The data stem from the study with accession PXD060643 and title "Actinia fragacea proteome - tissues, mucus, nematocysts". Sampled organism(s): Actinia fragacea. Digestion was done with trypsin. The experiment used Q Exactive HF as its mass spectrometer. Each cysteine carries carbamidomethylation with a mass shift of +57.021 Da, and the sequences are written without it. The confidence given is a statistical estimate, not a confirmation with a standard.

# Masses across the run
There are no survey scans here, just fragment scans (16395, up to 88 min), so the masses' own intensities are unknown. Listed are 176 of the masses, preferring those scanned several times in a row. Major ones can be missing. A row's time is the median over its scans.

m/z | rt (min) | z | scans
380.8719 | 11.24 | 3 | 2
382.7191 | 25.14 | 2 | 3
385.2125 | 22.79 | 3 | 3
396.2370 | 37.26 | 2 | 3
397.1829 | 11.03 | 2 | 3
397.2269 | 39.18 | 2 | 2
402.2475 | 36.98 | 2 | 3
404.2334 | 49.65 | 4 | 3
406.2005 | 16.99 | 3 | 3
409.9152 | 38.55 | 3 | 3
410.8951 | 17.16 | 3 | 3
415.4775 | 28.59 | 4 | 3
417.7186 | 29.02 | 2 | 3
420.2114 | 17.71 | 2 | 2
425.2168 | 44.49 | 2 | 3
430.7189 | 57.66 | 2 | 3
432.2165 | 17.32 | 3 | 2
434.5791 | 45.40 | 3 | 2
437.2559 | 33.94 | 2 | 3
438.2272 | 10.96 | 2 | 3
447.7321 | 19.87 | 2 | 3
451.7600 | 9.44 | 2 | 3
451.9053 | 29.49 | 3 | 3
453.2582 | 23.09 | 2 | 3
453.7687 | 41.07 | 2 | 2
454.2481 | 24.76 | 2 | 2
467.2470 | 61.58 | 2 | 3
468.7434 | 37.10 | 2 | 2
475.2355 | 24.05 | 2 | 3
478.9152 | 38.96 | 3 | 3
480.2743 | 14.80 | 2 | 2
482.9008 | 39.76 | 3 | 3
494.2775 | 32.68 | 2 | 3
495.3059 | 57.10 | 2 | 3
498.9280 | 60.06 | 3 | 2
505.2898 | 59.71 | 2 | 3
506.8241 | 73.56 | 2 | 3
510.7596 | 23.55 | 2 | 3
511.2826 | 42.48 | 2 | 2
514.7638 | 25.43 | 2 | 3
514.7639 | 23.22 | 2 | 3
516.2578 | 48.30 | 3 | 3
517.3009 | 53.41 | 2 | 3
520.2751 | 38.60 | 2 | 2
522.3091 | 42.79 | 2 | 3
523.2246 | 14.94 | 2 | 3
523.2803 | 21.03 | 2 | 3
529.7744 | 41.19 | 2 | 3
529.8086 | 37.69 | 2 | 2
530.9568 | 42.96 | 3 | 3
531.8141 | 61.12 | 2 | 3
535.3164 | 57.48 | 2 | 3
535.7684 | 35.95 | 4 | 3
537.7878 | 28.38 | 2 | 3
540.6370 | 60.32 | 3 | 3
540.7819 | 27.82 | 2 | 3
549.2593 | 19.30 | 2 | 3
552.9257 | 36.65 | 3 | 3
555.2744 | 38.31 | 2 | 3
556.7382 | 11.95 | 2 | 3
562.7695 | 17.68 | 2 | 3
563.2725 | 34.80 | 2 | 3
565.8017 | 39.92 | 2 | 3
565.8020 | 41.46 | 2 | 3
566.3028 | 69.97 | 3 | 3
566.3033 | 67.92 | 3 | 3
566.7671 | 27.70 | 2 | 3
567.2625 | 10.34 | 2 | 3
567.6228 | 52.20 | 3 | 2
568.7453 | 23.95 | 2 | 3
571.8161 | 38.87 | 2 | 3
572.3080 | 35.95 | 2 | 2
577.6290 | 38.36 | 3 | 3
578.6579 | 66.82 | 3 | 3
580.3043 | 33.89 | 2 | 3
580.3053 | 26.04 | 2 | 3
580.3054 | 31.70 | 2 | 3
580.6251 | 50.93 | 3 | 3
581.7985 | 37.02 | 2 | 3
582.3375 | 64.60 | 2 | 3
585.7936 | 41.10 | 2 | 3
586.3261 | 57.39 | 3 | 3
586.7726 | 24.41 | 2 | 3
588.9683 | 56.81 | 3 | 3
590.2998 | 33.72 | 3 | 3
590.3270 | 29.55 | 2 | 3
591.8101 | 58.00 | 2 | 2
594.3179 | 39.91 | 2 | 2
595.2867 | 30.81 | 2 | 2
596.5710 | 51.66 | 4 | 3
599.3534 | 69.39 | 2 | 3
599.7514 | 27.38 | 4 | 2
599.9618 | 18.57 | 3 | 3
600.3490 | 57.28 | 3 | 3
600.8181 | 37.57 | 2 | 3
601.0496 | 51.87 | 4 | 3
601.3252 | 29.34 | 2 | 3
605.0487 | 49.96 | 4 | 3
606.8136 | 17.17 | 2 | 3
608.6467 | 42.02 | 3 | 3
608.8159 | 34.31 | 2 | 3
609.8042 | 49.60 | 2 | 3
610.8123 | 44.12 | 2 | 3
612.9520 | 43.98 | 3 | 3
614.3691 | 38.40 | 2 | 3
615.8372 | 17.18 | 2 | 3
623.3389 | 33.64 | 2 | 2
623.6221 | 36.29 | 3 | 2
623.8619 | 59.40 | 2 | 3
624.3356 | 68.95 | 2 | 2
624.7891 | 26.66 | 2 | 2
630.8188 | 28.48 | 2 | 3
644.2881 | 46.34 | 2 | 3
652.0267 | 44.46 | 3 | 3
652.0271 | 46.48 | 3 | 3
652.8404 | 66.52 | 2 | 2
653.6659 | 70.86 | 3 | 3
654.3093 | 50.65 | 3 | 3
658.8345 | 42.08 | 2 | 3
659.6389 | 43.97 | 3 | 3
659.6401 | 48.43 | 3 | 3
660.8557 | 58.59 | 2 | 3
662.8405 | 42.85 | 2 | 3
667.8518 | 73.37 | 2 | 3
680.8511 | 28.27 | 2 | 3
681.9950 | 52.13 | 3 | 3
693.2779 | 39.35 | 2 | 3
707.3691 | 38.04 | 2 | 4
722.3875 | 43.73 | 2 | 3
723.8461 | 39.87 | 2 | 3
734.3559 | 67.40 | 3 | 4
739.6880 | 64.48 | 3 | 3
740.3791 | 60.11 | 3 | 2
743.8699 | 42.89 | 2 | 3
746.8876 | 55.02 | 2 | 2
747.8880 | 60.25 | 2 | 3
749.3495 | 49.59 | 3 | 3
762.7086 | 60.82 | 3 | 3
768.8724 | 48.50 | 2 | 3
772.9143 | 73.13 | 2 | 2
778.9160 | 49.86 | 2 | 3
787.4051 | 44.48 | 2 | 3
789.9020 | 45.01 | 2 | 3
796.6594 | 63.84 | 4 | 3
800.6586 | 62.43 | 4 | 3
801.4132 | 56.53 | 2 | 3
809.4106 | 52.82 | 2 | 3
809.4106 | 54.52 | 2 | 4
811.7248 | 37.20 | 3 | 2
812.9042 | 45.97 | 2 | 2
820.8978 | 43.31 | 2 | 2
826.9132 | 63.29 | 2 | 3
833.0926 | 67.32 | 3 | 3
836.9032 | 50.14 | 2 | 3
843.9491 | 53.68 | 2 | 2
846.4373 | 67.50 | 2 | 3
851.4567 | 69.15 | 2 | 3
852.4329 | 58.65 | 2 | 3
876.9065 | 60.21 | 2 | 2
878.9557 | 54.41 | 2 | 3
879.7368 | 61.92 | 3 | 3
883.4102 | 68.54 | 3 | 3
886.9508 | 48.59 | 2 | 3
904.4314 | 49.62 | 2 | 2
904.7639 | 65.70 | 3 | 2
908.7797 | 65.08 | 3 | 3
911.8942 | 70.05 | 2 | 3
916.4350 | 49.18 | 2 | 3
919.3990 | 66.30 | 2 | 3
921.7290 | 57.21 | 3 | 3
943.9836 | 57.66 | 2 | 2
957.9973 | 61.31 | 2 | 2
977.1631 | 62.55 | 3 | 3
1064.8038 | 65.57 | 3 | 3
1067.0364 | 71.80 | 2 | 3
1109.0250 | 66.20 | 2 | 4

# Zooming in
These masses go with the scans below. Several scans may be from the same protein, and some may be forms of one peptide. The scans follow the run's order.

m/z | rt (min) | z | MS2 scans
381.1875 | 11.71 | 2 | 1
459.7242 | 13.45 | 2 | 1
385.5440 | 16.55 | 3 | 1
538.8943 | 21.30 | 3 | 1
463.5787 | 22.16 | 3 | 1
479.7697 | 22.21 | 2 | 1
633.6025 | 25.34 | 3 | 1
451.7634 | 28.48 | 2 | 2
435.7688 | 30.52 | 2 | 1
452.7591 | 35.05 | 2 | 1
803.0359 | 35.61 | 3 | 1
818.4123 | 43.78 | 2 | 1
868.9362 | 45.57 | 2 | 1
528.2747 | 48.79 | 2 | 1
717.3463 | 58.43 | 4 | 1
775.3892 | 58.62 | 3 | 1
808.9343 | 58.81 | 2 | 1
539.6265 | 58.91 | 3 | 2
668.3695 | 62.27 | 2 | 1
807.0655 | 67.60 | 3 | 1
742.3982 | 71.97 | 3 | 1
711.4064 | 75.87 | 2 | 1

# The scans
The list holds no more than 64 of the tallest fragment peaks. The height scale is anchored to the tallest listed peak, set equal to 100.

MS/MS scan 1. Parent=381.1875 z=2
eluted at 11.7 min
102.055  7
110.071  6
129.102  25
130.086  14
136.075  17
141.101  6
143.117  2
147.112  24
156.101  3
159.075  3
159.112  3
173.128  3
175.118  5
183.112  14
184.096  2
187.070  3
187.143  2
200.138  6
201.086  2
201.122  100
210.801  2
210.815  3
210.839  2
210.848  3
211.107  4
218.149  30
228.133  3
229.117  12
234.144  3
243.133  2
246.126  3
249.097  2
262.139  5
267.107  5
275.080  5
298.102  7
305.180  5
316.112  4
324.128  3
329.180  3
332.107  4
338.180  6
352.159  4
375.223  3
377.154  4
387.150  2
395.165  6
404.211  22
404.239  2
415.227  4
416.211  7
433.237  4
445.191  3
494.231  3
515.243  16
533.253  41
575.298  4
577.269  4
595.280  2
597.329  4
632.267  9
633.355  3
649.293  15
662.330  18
Fragment matches:
147.112 → y(1)
218.149 → y(2)
404.211 → y(4)
533.253 → y(5)
229.117 → b(2)
129.102 → y(1)-H2O
130.086 → y(1)-NH3
200.138 → y(2)-H2O
329.180 → y(3)-H2O
515.243 → y(5)-H2O
211.107 → b(2)-H2O
201.122 → a(2)
159.075 → internal EG-CO
187.070 → internal EG
201.086 → internal EA
243.133 → internal LE
298.102 → internal EGE-H2O
316.112 → internal EGE
387.150 → internal EGEA
102.055 → Imm-E
Best candidate: DLEGEAK (prob. 85%)
Protein: Myosin heavy chain, striated muscle-like isoform X1 (LOC116299520, A0A6P8IE54, Actinia tenebrosa)
Another precursor seems to contribute: EHGAVTLQASK, charge 3, m/z 380.87; its peaks: y(2) 234.144, b(2) 267.107, y(3) 305.180, b(3) 324.128, b(4) 395.165, y(4) 433.237, b(5) 494.231, b(6) 595.280

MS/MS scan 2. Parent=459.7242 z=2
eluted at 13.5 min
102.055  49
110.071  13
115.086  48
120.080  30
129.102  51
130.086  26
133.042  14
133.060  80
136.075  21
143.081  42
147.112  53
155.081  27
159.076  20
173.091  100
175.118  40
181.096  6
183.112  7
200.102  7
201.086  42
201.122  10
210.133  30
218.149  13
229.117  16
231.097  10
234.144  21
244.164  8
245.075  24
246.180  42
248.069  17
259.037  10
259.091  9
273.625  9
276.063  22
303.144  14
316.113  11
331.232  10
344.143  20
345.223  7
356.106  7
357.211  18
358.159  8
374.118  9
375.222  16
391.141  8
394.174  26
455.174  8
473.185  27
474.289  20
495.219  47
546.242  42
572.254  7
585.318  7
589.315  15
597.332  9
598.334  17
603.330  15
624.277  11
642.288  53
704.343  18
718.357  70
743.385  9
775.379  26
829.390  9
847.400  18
Fragment matches:
147.112 → y(1)
246.180 → y(2)
375.222 → y(3)
474.289 → y(4)
603.330 → y(5)
718.357 → y(6)
847.400 → y(7)
201.086 → b(2)
316.113 → b(3)
129.102 → y(1)-H2O
130.086 → y(1)-NH3
357.211 → y(3)-H2O
585.318 → y(5)-H2O
829.390 → y(7)-H2O
173.091 → a(2)
344.143 → internal DEV
356.106 → internal EDE-H2O
358.159 → internal EVE
374.118 → internal EDE
473.185 → internal EDEV
102.055 → Imm-E
Best candidate: AEDEVEVK (prob. 99%)
Protein: Large ribosomal subunit protein uL22 (LOC116294631, A0A6P8HZM7, Actinia tenebrosa)

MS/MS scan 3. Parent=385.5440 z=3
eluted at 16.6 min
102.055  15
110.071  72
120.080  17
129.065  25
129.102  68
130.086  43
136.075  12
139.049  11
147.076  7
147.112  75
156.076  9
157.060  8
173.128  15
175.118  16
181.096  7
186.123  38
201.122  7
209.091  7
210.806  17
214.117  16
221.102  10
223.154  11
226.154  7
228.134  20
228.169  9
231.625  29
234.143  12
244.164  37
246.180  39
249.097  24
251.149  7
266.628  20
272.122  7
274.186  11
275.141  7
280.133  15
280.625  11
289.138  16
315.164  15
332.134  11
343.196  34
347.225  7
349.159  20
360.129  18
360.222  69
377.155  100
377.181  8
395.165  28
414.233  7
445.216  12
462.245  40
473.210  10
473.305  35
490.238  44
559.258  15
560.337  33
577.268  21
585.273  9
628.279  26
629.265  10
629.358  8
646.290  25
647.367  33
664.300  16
Fragment matches:
147.112 → y(1)
246.180 → y(2)
360.222 → y(3)
473.305 → y(4)
560.337 → y(5)
647.367 → y(6)
395.165 → b(3)
129.102 → y(1)-H2O
130.086 → y(1)-NH3
228.169 → y(2)-H2O
343.196 → y(3)-NH3
629.358 → y(6)-H2O
377.155 → b(3)-H2O
490.238 → b(4)-H2O
577.268 → b(5)-H2O
289.138 → b(5)-H2O 2+
664.300 → b(6)-H2O
102.055 → a(1)
173.128 → internal IS-CO
186.123 → internal NV-CO
201.122 → internal IS
214.117 → internal NV
223.154 → internal HI-CO
228.134 → internal LN
251.149 → internal HI
315.164 → internal SLN
414.233 → internal SLNV
110.071 → Imm-H
Best candidate: EQHISSLNVK (prob. 99%)
Protein: Myosin heavy chain, striated muscle-like isoform X1 (LOC116299520, A0A6P8IE54, Actinia tenebrosa)

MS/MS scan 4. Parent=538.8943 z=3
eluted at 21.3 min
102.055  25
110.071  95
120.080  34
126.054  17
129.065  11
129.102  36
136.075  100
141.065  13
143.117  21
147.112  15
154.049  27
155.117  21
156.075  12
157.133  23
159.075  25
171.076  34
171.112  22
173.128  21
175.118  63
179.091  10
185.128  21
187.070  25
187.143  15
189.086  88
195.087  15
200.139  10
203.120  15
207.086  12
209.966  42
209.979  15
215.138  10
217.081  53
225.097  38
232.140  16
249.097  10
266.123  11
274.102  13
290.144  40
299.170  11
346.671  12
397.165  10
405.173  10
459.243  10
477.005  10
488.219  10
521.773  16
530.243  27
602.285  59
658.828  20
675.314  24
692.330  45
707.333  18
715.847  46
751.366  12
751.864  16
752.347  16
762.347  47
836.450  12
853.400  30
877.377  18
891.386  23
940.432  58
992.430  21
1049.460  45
Fragment matches:
175.118 → y(1)
459.243 → y(3)
675.314 → y(5)
762.347 → y(6)
891.386 → y(7)
992.430 → y(8)
1049.460 → y(9)
217.081 → b(2)
274.102 → b(3)
189.086 → a(2)
102.055 → Imm-E
110.071 → Imm-H
120.080 → Imm-F
136.075 → Imm-Y
Best candidate: SEGEYGTESSEFHR (prob. 99%)
Protein: Heat shock protein beta-6-like (LOC116303826, A0A6P8IQR8, Actinia tenebrosa)

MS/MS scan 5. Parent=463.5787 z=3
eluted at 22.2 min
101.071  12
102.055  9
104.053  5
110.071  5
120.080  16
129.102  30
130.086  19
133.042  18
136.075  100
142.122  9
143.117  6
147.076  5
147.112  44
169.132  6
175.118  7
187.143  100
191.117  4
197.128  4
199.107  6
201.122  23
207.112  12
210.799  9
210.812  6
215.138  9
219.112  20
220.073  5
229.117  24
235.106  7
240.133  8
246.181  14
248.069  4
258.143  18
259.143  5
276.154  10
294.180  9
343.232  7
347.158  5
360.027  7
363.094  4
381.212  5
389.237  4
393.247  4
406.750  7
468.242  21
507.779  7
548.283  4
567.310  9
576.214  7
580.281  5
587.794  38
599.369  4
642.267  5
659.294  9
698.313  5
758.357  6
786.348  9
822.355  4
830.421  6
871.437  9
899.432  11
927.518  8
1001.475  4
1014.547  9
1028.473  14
Fragment matches:
147.112 → y(1)
276.154 → y(2)
389.237 → y(3)
599.369 → y(5)
406.750 → y(7) 2+
927.518 → y(8)
1014.547 → y(9)
507.779 → y(9) 2+
587.794 → y(10) 2+
215.138 → b(2)
129.102 → y(1)-H2O
130.086 → y(1)-NH3
258.143 → y(2)-H2O
197.128 → b(2)-H2O
548.283 → b(10)-H2O 2+
187.143 → a(2)
363.094 → internal CSD
102.055 → Imm-E
133.042 → Imm-C(cam)
Best candidate: TICSDGRPLIEK (prob. 99%)
Protein: heme oxygenase (biliverdin-producing) (LOC116298139, A0A6P8I4I4, Actinia tenebrosa)

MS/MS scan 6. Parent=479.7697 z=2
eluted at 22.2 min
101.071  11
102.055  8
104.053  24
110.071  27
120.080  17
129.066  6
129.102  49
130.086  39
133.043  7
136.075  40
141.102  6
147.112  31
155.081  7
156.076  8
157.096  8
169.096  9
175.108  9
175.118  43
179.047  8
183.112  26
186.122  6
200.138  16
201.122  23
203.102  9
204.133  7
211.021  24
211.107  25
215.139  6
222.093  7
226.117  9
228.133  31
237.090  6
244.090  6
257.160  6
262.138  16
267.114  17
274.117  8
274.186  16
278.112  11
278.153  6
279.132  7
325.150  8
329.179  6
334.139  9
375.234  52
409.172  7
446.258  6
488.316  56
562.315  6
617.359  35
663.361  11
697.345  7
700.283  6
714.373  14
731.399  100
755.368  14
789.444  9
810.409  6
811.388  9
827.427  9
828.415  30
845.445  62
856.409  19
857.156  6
Fragment matches:
175.118 → y(1)
274.186 → y(2)
375.234 → y(3)
488.316 → y(4)
617.359 → y(5)
731.399 → y(6)
845.445 → y(7)
228.133 → b(2)
257.160 → y(2)-NH3
714.373 → y(6)-NH3
827.427 → y(7)-H2O
828.415 → y(7)-NH3
211.107 → b(2)-NH3
325.150 → b(3)-NH3
200.138 → a(2)
183.112 → internal TV-H2O
201.122 → internal TV
215.139 → internal LT
244.090 → internal NE
102.055 → Imm-E
Best candidate: LNNELTVR (prob. 99%)
Protein: Heat shock protein beta-6-like (LOC116303826, A0A6P8IQR8, Actinia tenebrosa)

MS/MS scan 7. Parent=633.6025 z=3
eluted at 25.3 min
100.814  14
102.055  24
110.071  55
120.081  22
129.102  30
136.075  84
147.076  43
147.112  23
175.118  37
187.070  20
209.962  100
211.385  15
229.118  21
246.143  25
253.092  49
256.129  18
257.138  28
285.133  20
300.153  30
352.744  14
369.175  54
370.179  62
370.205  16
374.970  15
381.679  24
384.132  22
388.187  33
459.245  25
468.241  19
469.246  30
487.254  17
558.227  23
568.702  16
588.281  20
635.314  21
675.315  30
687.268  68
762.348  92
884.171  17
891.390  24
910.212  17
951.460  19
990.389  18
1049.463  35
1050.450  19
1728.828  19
Relative to scan 4, the neutral mass is about 284.12 Da heavier. The peaks in common include scan 4's y(1), y(3), y(5), y(6), y(7) and y(9). Shifted by that mass: scan 4's b(3) to 558.227 (b(5) here).
Fragment matches:
175.118 → y(1)
459.245 → y(3)
588.281 → y(4)
675.315 → y(5)
762.348 → y(6)
381.679 → y(6) 2+
891.390 → y(7)
1049.463 → y(9)
285.133 → b(2)
558.227 → b(5)
687.268 → b(6)
990.389 → b(9)-H2O
257.138 → a(2)
187.070 → internal EG
102.055 → Imm-E
110.071 → Imm-H
120.081 → Imm-F
136.075 → Imm-Y
Best candidate: HFSEGEYGTESSEFHR (prob. 99%)
Protein: Heat shock protein beta-6-like (LOC116303826, A0A6P8IQR8, Actinia tenebrosa)

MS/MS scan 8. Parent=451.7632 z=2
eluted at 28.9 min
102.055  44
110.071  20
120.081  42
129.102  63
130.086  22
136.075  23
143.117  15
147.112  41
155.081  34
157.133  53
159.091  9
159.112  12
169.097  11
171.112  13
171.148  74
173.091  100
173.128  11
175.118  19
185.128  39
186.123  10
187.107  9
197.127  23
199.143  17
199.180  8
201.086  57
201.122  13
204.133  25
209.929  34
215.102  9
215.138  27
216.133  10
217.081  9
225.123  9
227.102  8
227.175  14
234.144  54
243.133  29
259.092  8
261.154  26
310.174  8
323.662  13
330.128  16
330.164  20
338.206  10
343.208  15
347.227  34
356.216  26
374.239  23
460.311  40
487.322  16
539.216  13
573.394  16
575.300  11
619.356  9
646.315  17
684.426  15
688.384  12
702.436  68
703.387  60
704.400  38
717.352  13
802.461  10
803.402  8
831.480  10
Fragment matches:
147.112 → y(1)
234.144 → y(2)
347.227 → y(3)
460.311 → y(4)
573.394 → y(5)
702.436 → y(6)
831.480 → y(7)
201.086 → b(2)
330.128 → b(3)
129.102 → y(1)-H2O
130.086 → y(1)-NH3
216.133 → y(2)-H2O
684.426 → y(6)-H2O
343.208 → y(6)-NH3 2+
173.091 → a(2)
338.206 → internal EIL-H2O
356.216 → internal EIL
102.055 → Imm-E
Best candidate: AEEILLSK (prob. 99%)
Protein: Aspartate aminotransferase, mitochondrial (LOC116288528, A0A6P8H6T5, Actinia tenebrosa)

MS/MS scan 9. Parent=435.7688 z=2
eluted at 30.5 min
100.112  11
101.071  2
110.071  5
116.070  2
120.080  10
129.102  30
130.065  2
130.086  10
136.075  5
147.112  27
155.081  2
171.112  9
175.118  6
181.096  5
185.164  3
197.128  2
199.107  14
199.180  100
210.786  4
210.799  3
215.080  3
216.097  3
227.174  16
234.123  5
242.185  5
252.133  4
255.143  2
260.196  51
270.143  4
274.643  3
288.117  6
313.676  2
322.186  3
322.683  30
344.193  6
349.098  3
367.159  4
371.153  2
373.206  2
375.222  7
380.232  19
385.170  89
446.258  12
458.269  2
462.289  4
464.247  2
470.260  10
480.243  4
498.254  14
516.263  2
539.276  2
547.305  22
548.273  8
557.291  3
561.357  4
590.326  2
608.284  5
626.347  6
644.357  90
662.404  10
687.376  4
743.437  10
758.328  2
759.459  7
Fragment matches:
147.112 → y(1)
260.196 → y(2)
375.222 → y(3)
446.258 → y(4)
547.305 → y(5)
644.357 → y(6)
322.683 → y(6) 2+
227.174 → b(2)
129.102 → y(1)-H2O
130.086 → y(1)-NH3
242.185 → y(2)-H2O
626.347 → y(6)-H2O
313.676 → y(6)-H2O 2+
199.180 → a(2)
171.112 → internal PT-CO
181.096 → internal PT-H2O
199.107 → internal PT
252.133 → internal PTA-H2O
270.143 → internal PTA
288.117 → internal TAD
385.170 → internal PTAD
498.254 → internal PTADI
Best candidate: LIPTADIK (prob. 99%)
Protein: heme oxygenase (biliverdin-producing) (LOC116298139, A0A6P8I4I4, Actinia tenebrosa)

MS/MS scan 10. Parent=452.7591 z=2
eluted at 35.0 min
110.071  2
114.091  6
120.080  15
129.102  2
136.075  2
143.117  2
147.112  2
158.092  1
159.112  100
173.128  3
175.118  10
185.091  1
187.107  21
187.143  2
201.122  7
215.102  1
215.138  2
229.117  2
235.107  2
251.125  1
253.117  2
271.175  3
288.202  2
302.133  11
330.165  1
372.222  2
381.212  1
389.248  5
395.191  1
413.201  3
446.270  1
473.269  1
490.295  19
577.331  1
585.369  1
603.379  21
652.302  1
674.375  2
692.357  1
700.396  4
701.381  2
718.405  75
Fragment matches:
175.118 → y(1)
288.202 → y(2)
389.248 → y(3)
490.295 → y(4)
603.379 → y(5)
718.405 → y(6)
187.107 → b(2)
302.133 → b(3)
158.092 → y(1)-NH3
271.175 → y(2)-NH3
372.222 → y(3)-NH3
473.269 → y(4)-NH3
585.369 → y(5)-H2O
700.396 → y(6)-H2O
701.381 → y(6)-NH3
159.112 → a(2)
187.143 → internal LT-CO
201.122 → internal DL-CO
215.102 → internal VD
215.138 → internal LT
229.117 → internal DL
330.165 → internal DLT
Best candidate: SVDLTTLR (prob. 99%)
Protein: heme oxygenase (biliverdin-producing) (LOC116298139, A0A6P8I4I4, Actinia tenebrosa)

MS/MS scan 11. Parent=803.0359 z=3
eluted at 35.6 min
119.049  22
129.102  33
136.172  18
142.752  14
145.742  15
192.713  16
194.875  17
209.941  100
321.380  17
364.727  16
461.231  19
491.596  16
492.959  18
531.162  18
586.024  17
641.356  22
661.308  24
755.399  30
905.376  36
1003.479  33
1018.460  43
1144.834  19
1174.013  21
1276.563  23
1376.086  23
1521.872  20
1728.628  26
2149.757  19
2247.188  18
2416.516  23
Fragment matches:
461.231 → y(4)
661.308 → y(6)
905.376 → y(8)
1018.460 → y(9)
641.356 → b(6)
755.399 → b(7)
1003.479 → b(9)
129.102 → y(1)-H2O
Best candidate: KLDGQVNTM(ox)QEELDEAENEAK (prob. 90%)
Protein: Myosin heavy chain, striated muscle-like isoform X1 (LOC116299520, A0A6P8IE54, Actinia tenebrosa)

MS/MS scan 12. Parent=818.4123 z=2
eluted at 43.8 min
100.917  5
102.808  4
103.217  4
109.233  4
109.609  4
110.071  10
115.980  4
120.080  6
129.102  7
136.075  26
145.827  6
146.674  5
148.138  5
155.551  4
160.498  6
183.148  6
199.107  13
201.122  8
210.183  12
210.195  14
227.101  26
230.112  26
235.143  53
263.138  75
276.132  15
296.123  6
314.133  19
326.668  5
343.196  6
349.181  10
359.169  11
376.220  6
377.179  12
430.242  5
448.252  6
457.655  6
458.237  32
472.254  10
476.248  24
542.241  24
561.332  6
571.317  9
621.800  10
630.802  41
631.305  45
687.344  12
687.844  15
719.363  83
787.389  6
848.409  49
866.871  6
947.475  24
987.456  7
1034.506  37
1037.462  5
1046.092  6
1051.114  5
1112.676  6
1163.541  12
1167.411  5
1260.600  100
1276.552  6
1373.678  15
Fragment matches:
349.181 → y(3)
448.252 → y(4)
719.363 → y(7)
848.409 → y(8)
947.475 → y(9)
1034.506 → y(10)
1163.541 → y(11)
1260.600 → y(12)
630.802 → y(12) 2+
1373.678 → y(13)
687.344 → y(13) 2+
263.138 → b(2)
376.220 → b(3)
430.242 → y(4)-H2O
621.800 → y(12)-H2O 2+
235.143 → a(2)
199.107 → internal PE-CO
227.101 → internal PE
296.123 → internal PES-H2O
314.133 → internal PES
542.241 → internal PESVE
136.075 → Imm-Y
631.305 → y(12) 2+ iso1
687.844 → y(13) 2+ iso1
Best candidate: YVLPESVEPSSVSSR (prob. 99%)
Protein: Heat shock protein beta-6-like (LOC116303826, A0A6P8IQR8, Actinia tenebrosa)

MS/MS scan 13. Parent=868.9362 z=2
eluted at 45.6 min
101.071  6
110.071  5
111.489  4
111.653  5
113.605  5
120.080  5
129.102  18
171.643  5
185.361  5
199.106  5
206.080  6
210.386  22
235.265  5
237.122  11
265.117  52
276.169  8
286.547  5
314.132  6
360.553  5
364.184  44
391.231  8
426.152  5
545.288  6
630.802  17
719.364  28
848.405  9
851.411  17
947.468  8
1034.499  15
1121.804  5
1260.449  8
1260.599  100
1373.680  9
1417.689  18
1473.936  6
Against scan 12, this peptide measures about 101.05 Da heavier. Shared peaks include that scan's y(7), y(8), y(9), y(10), y(12), y(12) 2+ and y(13). Moved by the same mass: scan 12's b(2) to 364.184 (b(3) here).
Fragment matches:
719.364 → y(7)
848.405 → y(8)
947.468 → y(9)
1034.499 → y(10)
1260.599 → y(12)
630.802 → y(12) 2+
1373.680 → y(13)
265.117 → b(2)
364.184 → b(3)
237.122 → a(2)
314.132 → internal PES
Best candidate: TYVLPESVEPSSVSSR (prob. 90%)
Protein: Heat shock protein beta-6-like (LOC116303826, A0A6P8IQR8, Actinia tenebrosa)

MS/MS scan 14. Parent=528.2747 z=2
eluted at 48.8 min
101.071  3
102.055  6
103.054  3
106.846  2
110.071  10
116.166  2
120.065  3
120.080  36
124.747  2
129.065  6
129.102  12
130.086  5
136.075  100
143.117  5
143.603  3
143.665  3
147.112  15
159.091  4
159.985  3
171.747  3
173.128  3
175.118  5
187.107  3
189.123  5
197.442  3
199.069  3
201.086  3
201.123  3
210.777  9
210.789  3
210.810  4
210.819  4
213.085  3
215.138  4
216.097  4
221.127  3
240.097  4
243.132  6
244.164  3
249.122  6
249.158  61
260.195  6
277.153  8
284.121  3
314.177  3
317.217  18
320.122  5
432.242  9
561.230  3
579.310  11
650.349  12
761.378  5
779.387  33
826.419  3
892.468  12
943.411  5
Fragment matches:
147.112 → y(1)
260.195 → y(2)
317.217 → y(3)
432.242 → y(4)
579.310 → y(5)
650.349 → y(6)
779.387 → y(7)
892.468 → y(8)
277.153 → b(2)
129.102 → y(1)-H2O
130.086 → y(1)-NH3
761.378 → y(7)-H2O
249.158 → a(2)
201.086 → internal EA
215.138 → internal LE-CO
243.132 → internal LE
320.122 → internal FDG
102.055 → Imm-E
120.080 → Imm-F
136.075 → Imm-Y
Best candidate: YLEAFDGLK (prob. 99%)
Protein: Uncharacterized protein LOC116291996 (LOC116291996, A0A6P8HGW9, Actinia tenebrosa)

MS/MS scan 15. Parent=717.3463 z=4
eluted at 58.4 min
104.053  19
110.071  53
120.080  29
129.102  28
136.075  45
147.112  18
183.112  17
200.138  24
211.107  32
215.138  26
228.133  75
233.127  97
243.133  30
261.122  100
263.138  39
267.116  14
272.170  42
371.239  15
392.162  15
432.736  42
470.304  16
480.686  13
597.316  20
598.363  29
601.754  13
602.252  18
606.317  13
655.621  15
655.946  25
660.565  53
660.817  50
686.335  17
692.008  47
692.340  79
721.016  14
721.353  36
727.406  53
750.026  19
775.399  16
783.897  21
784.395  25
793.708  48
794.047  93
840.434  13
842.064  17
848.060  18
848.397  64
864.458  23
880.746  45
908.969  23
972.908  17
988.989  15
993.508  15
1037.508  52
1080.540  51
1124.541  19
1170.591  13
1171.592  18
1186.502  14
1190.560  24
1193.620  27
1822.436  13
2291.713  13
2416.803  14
Fragment matches:
272.170 → y(2)
371.239 → y(3)
470.304 → y(4)
598.363 → y(5)
727.406 → y(6)
864.458 → y(7)
432.736 → y(7) 2+
993.508 → y(8)
1080.540 → y(9)
1193.620 → y(10)
597.316 → y(10) 2+
783.897 → y(13) 2+
840.434 → y(14) 2+
908.969 → y(15) 2+
606.317 → y(15) 3+
988.989 → y(16) 2+
1037.508 → y(17) 2+
692.008 → y(17) 3+
721.016 → y(18) 3+
1124.541 → y(19) 2+
750.026 → y(19) 3+
793.708 → y(20) 3+
848.060 → y(21) 3+
660.565 → y(22) 4+
228.133 → b(2)
211.107 → b(2)-NH3
200.138 → a(2)
215.138 → internal IE-CO
233.127 → internal PY-CO
243.133 → internal IE
261.122 → internal PY
392.162 → internal PYM
104.053 → Imm-M
110.071 → Imm-H
136.075 → Imm-Y
660.817 → y(22) 4+ iso1
692.340 → y(17) 3+ iso1
784.395 → y(13) 2+ iso1
794.047 → y(20) 3+ iso1
Best candidate: INPYMSSPCHIEMILSEHEQVVPR (prob. 99%)
Protein: Large ribosomal subunit protein uL22 (LOC116294631, A0A6P8HZM7, Actinia tenebrosa)

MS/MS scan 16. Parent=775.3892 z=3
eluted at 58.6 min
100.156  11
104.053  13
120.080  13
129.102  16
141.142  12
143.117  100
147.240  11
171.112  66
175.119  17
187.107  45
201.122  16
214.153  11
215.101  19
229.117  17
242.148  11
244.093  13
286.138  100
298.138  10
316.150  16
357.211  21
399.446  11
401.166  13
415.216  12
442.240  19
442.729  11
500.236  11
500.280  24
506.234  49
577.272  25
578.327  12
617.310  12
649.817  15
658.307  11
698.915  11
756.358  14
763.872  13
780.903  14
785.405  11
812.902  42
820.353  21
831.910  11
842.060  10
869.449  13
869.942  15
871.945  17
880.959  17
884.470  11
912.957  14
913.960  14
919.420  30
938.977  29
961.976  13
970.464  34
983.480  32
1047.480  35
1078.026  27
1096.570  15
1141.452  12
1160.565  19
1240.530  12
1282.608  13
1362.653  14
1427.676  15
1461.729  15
Fragment matches:
175.119 → y(1)
506.234 → y(4)
577.272 → y(5)
820.353 → y(7)
919.420 → y(8)
1047.480 → y(9)
1160.565 → y(10)
812.902 → y(14) 2+
869.449 → y(15) 2+
912.957 → y(16) 2+
970.464 → y(17) 2+
171.112 → b(2)
286.138 → b(3)
500.236 → b(5)
442.240 → y(4)-CH4SO
756.358 → y(7)-CH4SO
983.480 → y(9)-CH4SO
1096.570 → y(10)-CH4SO
1461.729 → y(13)-CH4SO
780.903 → y(14)-CH4SO 2+
880.959 → y(16)-CH4SO 2+
961.976 → y(17)-NH3 2+
143.117 → a(2)
187.107 → internal DV-CO
201.122 → internal SL
214.153 → internal IQ-CO
215.101 → internal DV
229.117 → internal LD
242.148 → internal IQ
244.093 → internal NE
298.138 → internal EAP
316.150 → internal DSL
415.216 → internal VDSL
104.053 → Imm-M
Best candidate: GLDVDSLVVEHIQVNEAPSM(ox)R (prob. 99%)
Protein: Large ribosomal subunit protein uL22 (LOC116294631, A0A6P8HZM7, Actinia tenebrosa)

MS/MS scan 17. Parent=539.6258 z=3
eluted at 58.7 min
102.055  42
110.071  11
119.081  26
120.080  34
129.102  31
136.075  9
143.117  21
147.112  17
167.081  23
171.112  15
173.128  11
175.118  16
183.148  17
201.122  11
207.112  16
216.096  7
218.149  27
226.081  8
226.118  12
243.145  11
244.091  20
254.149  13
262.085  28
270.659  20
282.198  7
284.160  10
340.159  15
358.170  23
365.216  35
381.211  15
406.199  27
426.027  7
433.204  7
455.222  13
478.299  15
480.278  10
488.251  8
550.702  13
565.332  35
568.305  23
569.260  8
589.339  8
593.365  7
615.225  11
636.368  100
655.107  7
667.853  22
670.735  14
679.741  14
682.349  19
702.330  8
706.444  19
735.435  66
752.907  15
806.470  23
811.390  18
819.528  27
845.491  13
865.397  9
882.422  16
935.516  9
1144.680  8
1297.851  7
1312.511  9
Fragment matches:
147.112 → y(1)
218.149 → y(2)
365.216 → y(3)
478.299 → y(4)
565.332 → y(5)
636.368 → y(6)
735.435 → y(7)
806.470 → y(8)
935.516 → y(9)
243.145 → b(2)
358.170 → b(3)
455.222 → b(4)
568.305 → b(5)
682.349 → b(6)
811.390 → b(7)
406.199 → b(7) 2+
882.422 → b(8)
129.102 → y(1)-H2O
201.122 → y(2)-NH3
226.118 → b(2)-NH3
340.159 → b(3)-H2O
865.397 → b(8)-NH3
433.204 → b(8)-NH3 2+
143.117 → internal AV-CO
171.112 → internal AV
216.096 → internal NE-CO
226.081 → internal NE-H2O
244.091 → internal NE
102.055 → Imm-E
120.080 → Imm-F
Best candidate: NKDPINEAVASIFAK (prob. 99%)
Protein: Myosin heavy chain, striated muscle-like isoform X1 (LOC116299520, A0A6P8IE54, Actinia tenebrosa)

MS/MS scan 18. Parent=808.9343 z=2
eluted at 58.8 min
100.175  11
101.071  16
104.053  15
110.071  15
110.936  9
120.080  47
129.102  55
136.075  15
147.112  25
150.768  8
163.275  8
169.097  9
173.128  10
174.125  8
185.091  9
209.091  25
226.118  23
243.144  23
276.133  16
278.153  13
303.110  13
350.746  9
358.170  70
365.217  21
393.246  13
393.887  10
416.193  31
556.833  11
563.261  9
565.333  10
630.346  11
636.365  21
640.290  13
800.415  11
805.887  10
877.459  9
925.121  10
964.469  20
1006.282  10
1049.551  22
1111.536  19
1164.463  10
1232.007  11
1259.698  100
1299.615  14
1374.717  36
Same neutral mass as scan 17, at another charge and at about the same time. Recurring here: scan 17's b(2), b(3), y(1), y(3), y(5) and y(6).
Fragment matches:
147.112 → y(1)
365.217 → y(3)
565.333 → y(5)
636.365 → y(6)
1049.551 → y(10)
1259.698 → y(12)
630.346 → y(12) 2+
1374.717 → y(13)
243.144 → b(2)
358.170 → b(3)
129.102 → y(1)-H2O
226.118 → b(2)-NH3
964.469 → b(9)-NH3
800.415 → prec-NH3 2+
120.080 → Imm-F
Best candidate: NKDPINEAVASIFAK (prob. 99%)
Protein: Myosin heavy chain, striated muscle-like isoform X1 (LOC116299520, A0A6P8IE54, Actinia tenebrosa)

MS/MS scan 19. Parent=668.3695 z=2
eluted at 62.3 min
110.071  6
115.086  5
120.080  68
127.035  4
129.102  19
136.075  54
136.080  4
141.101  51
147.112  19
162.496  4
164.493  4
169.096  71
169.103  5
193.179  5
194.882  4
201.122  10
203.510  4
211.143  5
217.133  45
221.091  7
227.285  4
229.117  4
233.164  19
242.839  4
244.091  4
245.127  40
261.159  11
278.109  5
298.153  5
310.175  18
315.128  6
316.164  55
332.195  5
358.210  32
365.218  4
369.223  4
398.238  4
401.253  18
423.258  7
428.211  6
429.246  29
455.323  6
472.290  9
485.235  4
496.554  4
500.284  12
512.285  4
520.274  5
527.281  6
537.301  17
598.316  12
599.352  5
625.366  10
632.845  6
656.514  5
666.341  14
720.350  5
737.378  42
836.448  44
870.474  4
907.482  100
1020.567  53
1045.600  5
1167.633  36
Fragment matches:
147.112 → y(1)
310.175 → y(2)
423.258 → y(3)
537.301 → y(4)
666.341 → y(5)
737.378 → y(6)
836.448 → y(7)
907.482 → y(8)
1020.567 → y(9)
1167.633 → y(10)
632.845 → y(11) 2+
169.096 → b(2)
316.164 → b(3)
429.246 → b(4)
500.284 → b(5)
599.352 → b(6)
129.102 → y(1)-H2O
520.274 → y(4)-NH3
720.350 → y(6)-NH3
298.153 → b(3)-H2O
141.101 → a(2)
401.253 → a(4)
472.290 → a(5)
217.133 → internal PF-CO
233.164 → internal FL-CO
244.091 → internal EN
245.127 → internal PF
261.159 → internal FL
315.128 → internal AEN
332.195 → internal FLA
358.210 → internal PFL
428.211 → internal AENL
120.080 → Imm-F
136.075 → Imm-Y
Best candidate: APFLAVAENLYK (prob. 99%)
Protein: Uncharacterized protein LOC116291996 (LOC116291996, A0A6P8HGW9, Actinia tenebrosa)

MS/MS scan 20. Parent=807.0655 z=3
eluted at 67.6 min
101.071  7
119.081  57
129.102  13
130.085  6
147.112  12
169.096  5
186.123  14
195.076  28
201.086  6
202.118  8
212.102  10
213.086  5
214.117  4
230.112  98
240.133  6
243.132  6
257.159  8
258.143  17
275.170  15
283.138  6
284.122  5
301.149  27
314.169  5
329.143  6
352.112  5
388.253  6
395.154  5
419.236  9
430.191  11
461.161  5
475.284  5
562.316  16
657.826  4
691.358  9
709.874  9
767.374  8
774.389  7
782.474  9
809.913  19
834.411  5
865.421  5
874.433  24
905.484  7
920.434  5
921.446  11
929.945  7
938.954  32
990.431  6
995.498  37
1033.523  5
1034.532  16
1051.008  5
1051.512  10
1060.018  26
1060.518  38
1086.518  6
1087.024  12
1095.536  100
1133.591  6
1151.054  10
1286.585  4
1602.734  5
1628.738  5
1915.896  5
Fragment matches: nothing assigned
Best candidate: unidentified

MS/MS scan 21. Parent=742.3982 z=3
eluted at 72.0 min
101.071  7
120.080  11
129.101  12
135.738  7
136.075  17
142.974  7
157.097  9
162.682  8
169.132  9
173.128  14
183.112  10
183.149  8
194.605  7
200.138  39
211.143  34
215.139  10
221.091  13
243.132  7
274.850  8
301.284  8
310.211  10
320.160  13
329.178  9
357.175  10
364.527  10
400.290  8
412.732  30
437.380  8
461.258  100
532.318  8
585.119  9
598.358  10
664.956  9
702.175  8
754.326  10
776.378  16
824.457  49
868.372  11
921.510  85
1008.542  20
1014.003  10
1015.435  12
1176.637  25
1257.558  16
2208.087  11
Fragment matches:
598.358 → y(5)
824.457 → y(7)
412.732 → y(7) 2+
921.510 → y(8)
461.258 → y(8) 2+
1008.542 → y(9)
221.091 → b(2)
320.160 → b(3)
776.378 → b(7)
129.101 → internal GV-CO
157.097 → internal GV
215.139 → internal EI-CO
243.132 → internal EI
329.178 → internal ISQ
357.175 → internal EVQ
101.071 → Imm-Q
136.075 → Imm-Y
Best candidate: YGVVLDEISQLSPPEVQPVR (prob. 90%)
Protein: Coatomer subunit epsilon (LOC116289159, A0A6P8H8Q5, Actinia tenebrosa)

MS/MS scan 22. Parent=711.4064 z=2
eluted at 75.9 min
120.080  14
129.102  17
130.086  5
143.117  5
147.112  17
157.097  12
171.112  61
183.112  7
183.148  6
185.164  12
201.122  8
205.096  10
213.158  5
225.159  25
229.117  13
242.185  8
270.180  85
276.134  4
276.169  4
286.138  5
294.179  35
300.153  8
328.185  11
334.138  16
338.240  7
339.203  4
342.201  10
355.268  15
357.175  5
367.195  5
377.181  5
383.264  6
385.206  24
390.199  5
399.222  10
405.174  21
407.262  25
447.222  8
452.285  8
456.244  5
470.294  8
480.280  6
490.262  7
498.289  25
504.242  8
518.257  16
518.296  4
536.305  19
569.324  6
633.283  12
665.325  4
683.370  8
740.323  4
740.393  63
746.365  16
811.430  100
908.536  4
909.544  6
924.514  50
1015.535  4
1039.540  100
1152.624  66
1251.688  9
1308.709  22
Fragment matches:
147.112 → y(1)
294.179 → y(2)
407.262 → y(3)
536.305 → y(4)
683.370 → y(5)
740.393 → y(6)
811.430 → y(7)
924.514 → y(8)
1039.540 → y(9)
1152.624 → y(10)
1251.688 → y(11)
1308.709 → y(12)
171.112 → b(2)
270.180 → b(3)
383.264 → b(4)
498.289 → b(5)
1015.535 → b(10)
129.102 → y(1)-H2O
130.086 → y(1)-NH3
276.169 → y(2)-H2O
518.296 → y(4)-H2O
480.280 → b(5)-H2O
143.117 → a(2)
242.185 → a(3)
355.268 → a(4)
470.294 → a(5)
157.097 → internal GV
185.164 → internal VL-CO
201.122 → internal LD-CO
205.096 → internal GF
213.158 → internal VL
229.117 → internal LD
276.134 → internal AGF
300.153 → internal DIA
328.185 → internal VLD
334.138 → internal GFE
342.201 → internal LDI
357.175 → internal DIAG
385.206 → internal GVLD
390.199 → internal FEI
405.174 → internal AGFE
447.222 → internal GFEI
120.080 → Imm-F
Best candidate: IGVLDIAGFEIFK (prob. 99%)
Protein: Myosin heavy chain, striated muscle-like isoform X1 (LOC116299520, A0A6P8IE54, Actinia tenebrosa)

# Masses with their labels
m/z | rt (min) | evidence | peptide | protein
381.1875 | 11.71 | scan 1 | DLEGEAK | Myosin heavy chain, striated muscle-like isoform X1 (A0A6P8IE54)
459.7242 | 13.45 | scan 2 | AEDEVEVK | Large ribosomal subunit protein uL22 (A0A6P8HZM7)
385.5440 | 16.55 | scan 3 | EQHISSLNVK | Myosin heavy chain, striated muscle-like isoform X1 (A0A6P8IE54)
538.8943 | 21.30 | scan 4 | SEGEYGTESSEFHR | Heat shock protein beta-6-like (A0A6P8IQR8)
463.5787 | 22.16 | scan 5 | TICSDGRPLIEK | heme oxygenase (biliverdin-producing) (A0A6P8I4I4)
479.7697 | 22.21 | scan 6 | LNNELTVR | Heat shock protein beta-6-like (A0A6P8IQR8)
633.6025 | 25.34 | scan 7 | HFSEGEYGTESSEFHR | Heat shock protein beta-6-like (A0A6P8IQR8)
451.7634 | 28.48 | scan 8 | AEEILLSK | Aspartate aminotransferase, mitochondrial (A0A6P8H6T5)
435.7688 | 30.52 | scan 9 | LIPTADIK | heme oxygenase (biliverdin-producing) (A0A6P8I4I4)
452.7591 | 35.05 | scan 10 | SVDLTTLR | heme oxygenase (biliverdin-producing) (A0A6P8I4I4)
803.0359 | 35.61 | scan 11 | KLDGQVNTM(ox)QEELDEAENEAK | Myosin heavy chain, striated muscle-like isoform X1 (A0A6P8IE54)
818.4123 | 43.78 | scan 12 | YVLPESVEPSSVSSR | Heat shock protein beta-6-like (A0A6P8IQR8)
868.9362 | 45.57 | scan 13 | TYVLPESVEPSSVSSR | Heat shock protein beta-6-like (A0A6P8IQR8)
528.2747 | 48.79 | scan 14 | YLEAFDGLK | Uncharacterized protein LOC116291996 (A0A6P8HGW9)
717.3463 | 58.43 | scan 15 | INPYMSSPCHIEMILSEHEQVVPR | Large ribosomal subunit protein uL22 (A0A6P8HZM7)
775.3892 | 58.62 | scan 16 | GLDVDSLVVEHIQVNEAPSM(ox)R | Large ribosomal subunit protein uL22 (A0A6P8HZM7)
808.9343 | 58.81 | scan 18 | NKDPINEAVASIFAK | Myosin heavy chain, striated muscle-like isoform X1 (A0A6P8IE54)
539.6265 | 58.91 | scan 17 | NKDPINEAVASIFAK | Myosin heavy chain, striated muscle-like isoform X1 (A0A6P8IE54)
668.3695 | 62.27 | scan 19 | APFLAVAENLYK | Uncharacterized protein LOC116291996 (A0A6P8HGW9)
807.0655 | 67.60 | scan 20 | no label | -
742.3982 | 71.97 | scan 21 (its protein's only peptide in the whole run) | YGVVLDEISQLSPPEVQPVR | Coatomer subunit epsilon (A0A6P8H8Q5) (rests on one peptide)
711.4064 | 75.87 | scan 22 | IGVLDIAGFEIFK | Myosin heavy chain, striated muscle-like isoform X1 (A0A6P8IE54)

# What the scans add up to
- Scans 1, 3, 11, 17, 18 and 22: 5 peptides of Myosin heavy chain, striated muscle-like isoform X1 (LOC116299520, A0A6P8IE54, Actinia tenebrosa). These scans cover residues 454-466, 596-610, 1074-1083, 1719-1739 and 1815-1821 of its 1948 residues.
- Scans 2, 15 and 16: 3 peptides of Large ribosomal subunit protein uL22 (LOC116294631, A0A6P8HZM7, Actinia tenebrosa). These scans cover residues 119-139 and 149-180 of its 196 residues.
- Scans 4, 6, 7, 12 and 13: 5 peptides of Heat shock protein beta-6-like (LOC116303826, A0A6P8IQR8, Actinia tenebrosa). These scans cover residues 36-67 and 127-134 of its 198 residues.
- Scans 5, 9 and 10: 3 peptides of heme oxygenase (biliverdin-producing) (LOC116298139, A0A6P8I4I4, Actinia tenebrosa). These scans cover residues 88-95, 114-121 and 194-205 of its 530 residues.
- Scans 14 and 19: 2 peptides of Uncharacterized protein LOC116291996 (LOC116291996, A0A6P8HGW9, Actinia tenebrosa). These scans cover residues 77-85 and 167-178 of its 382 residues.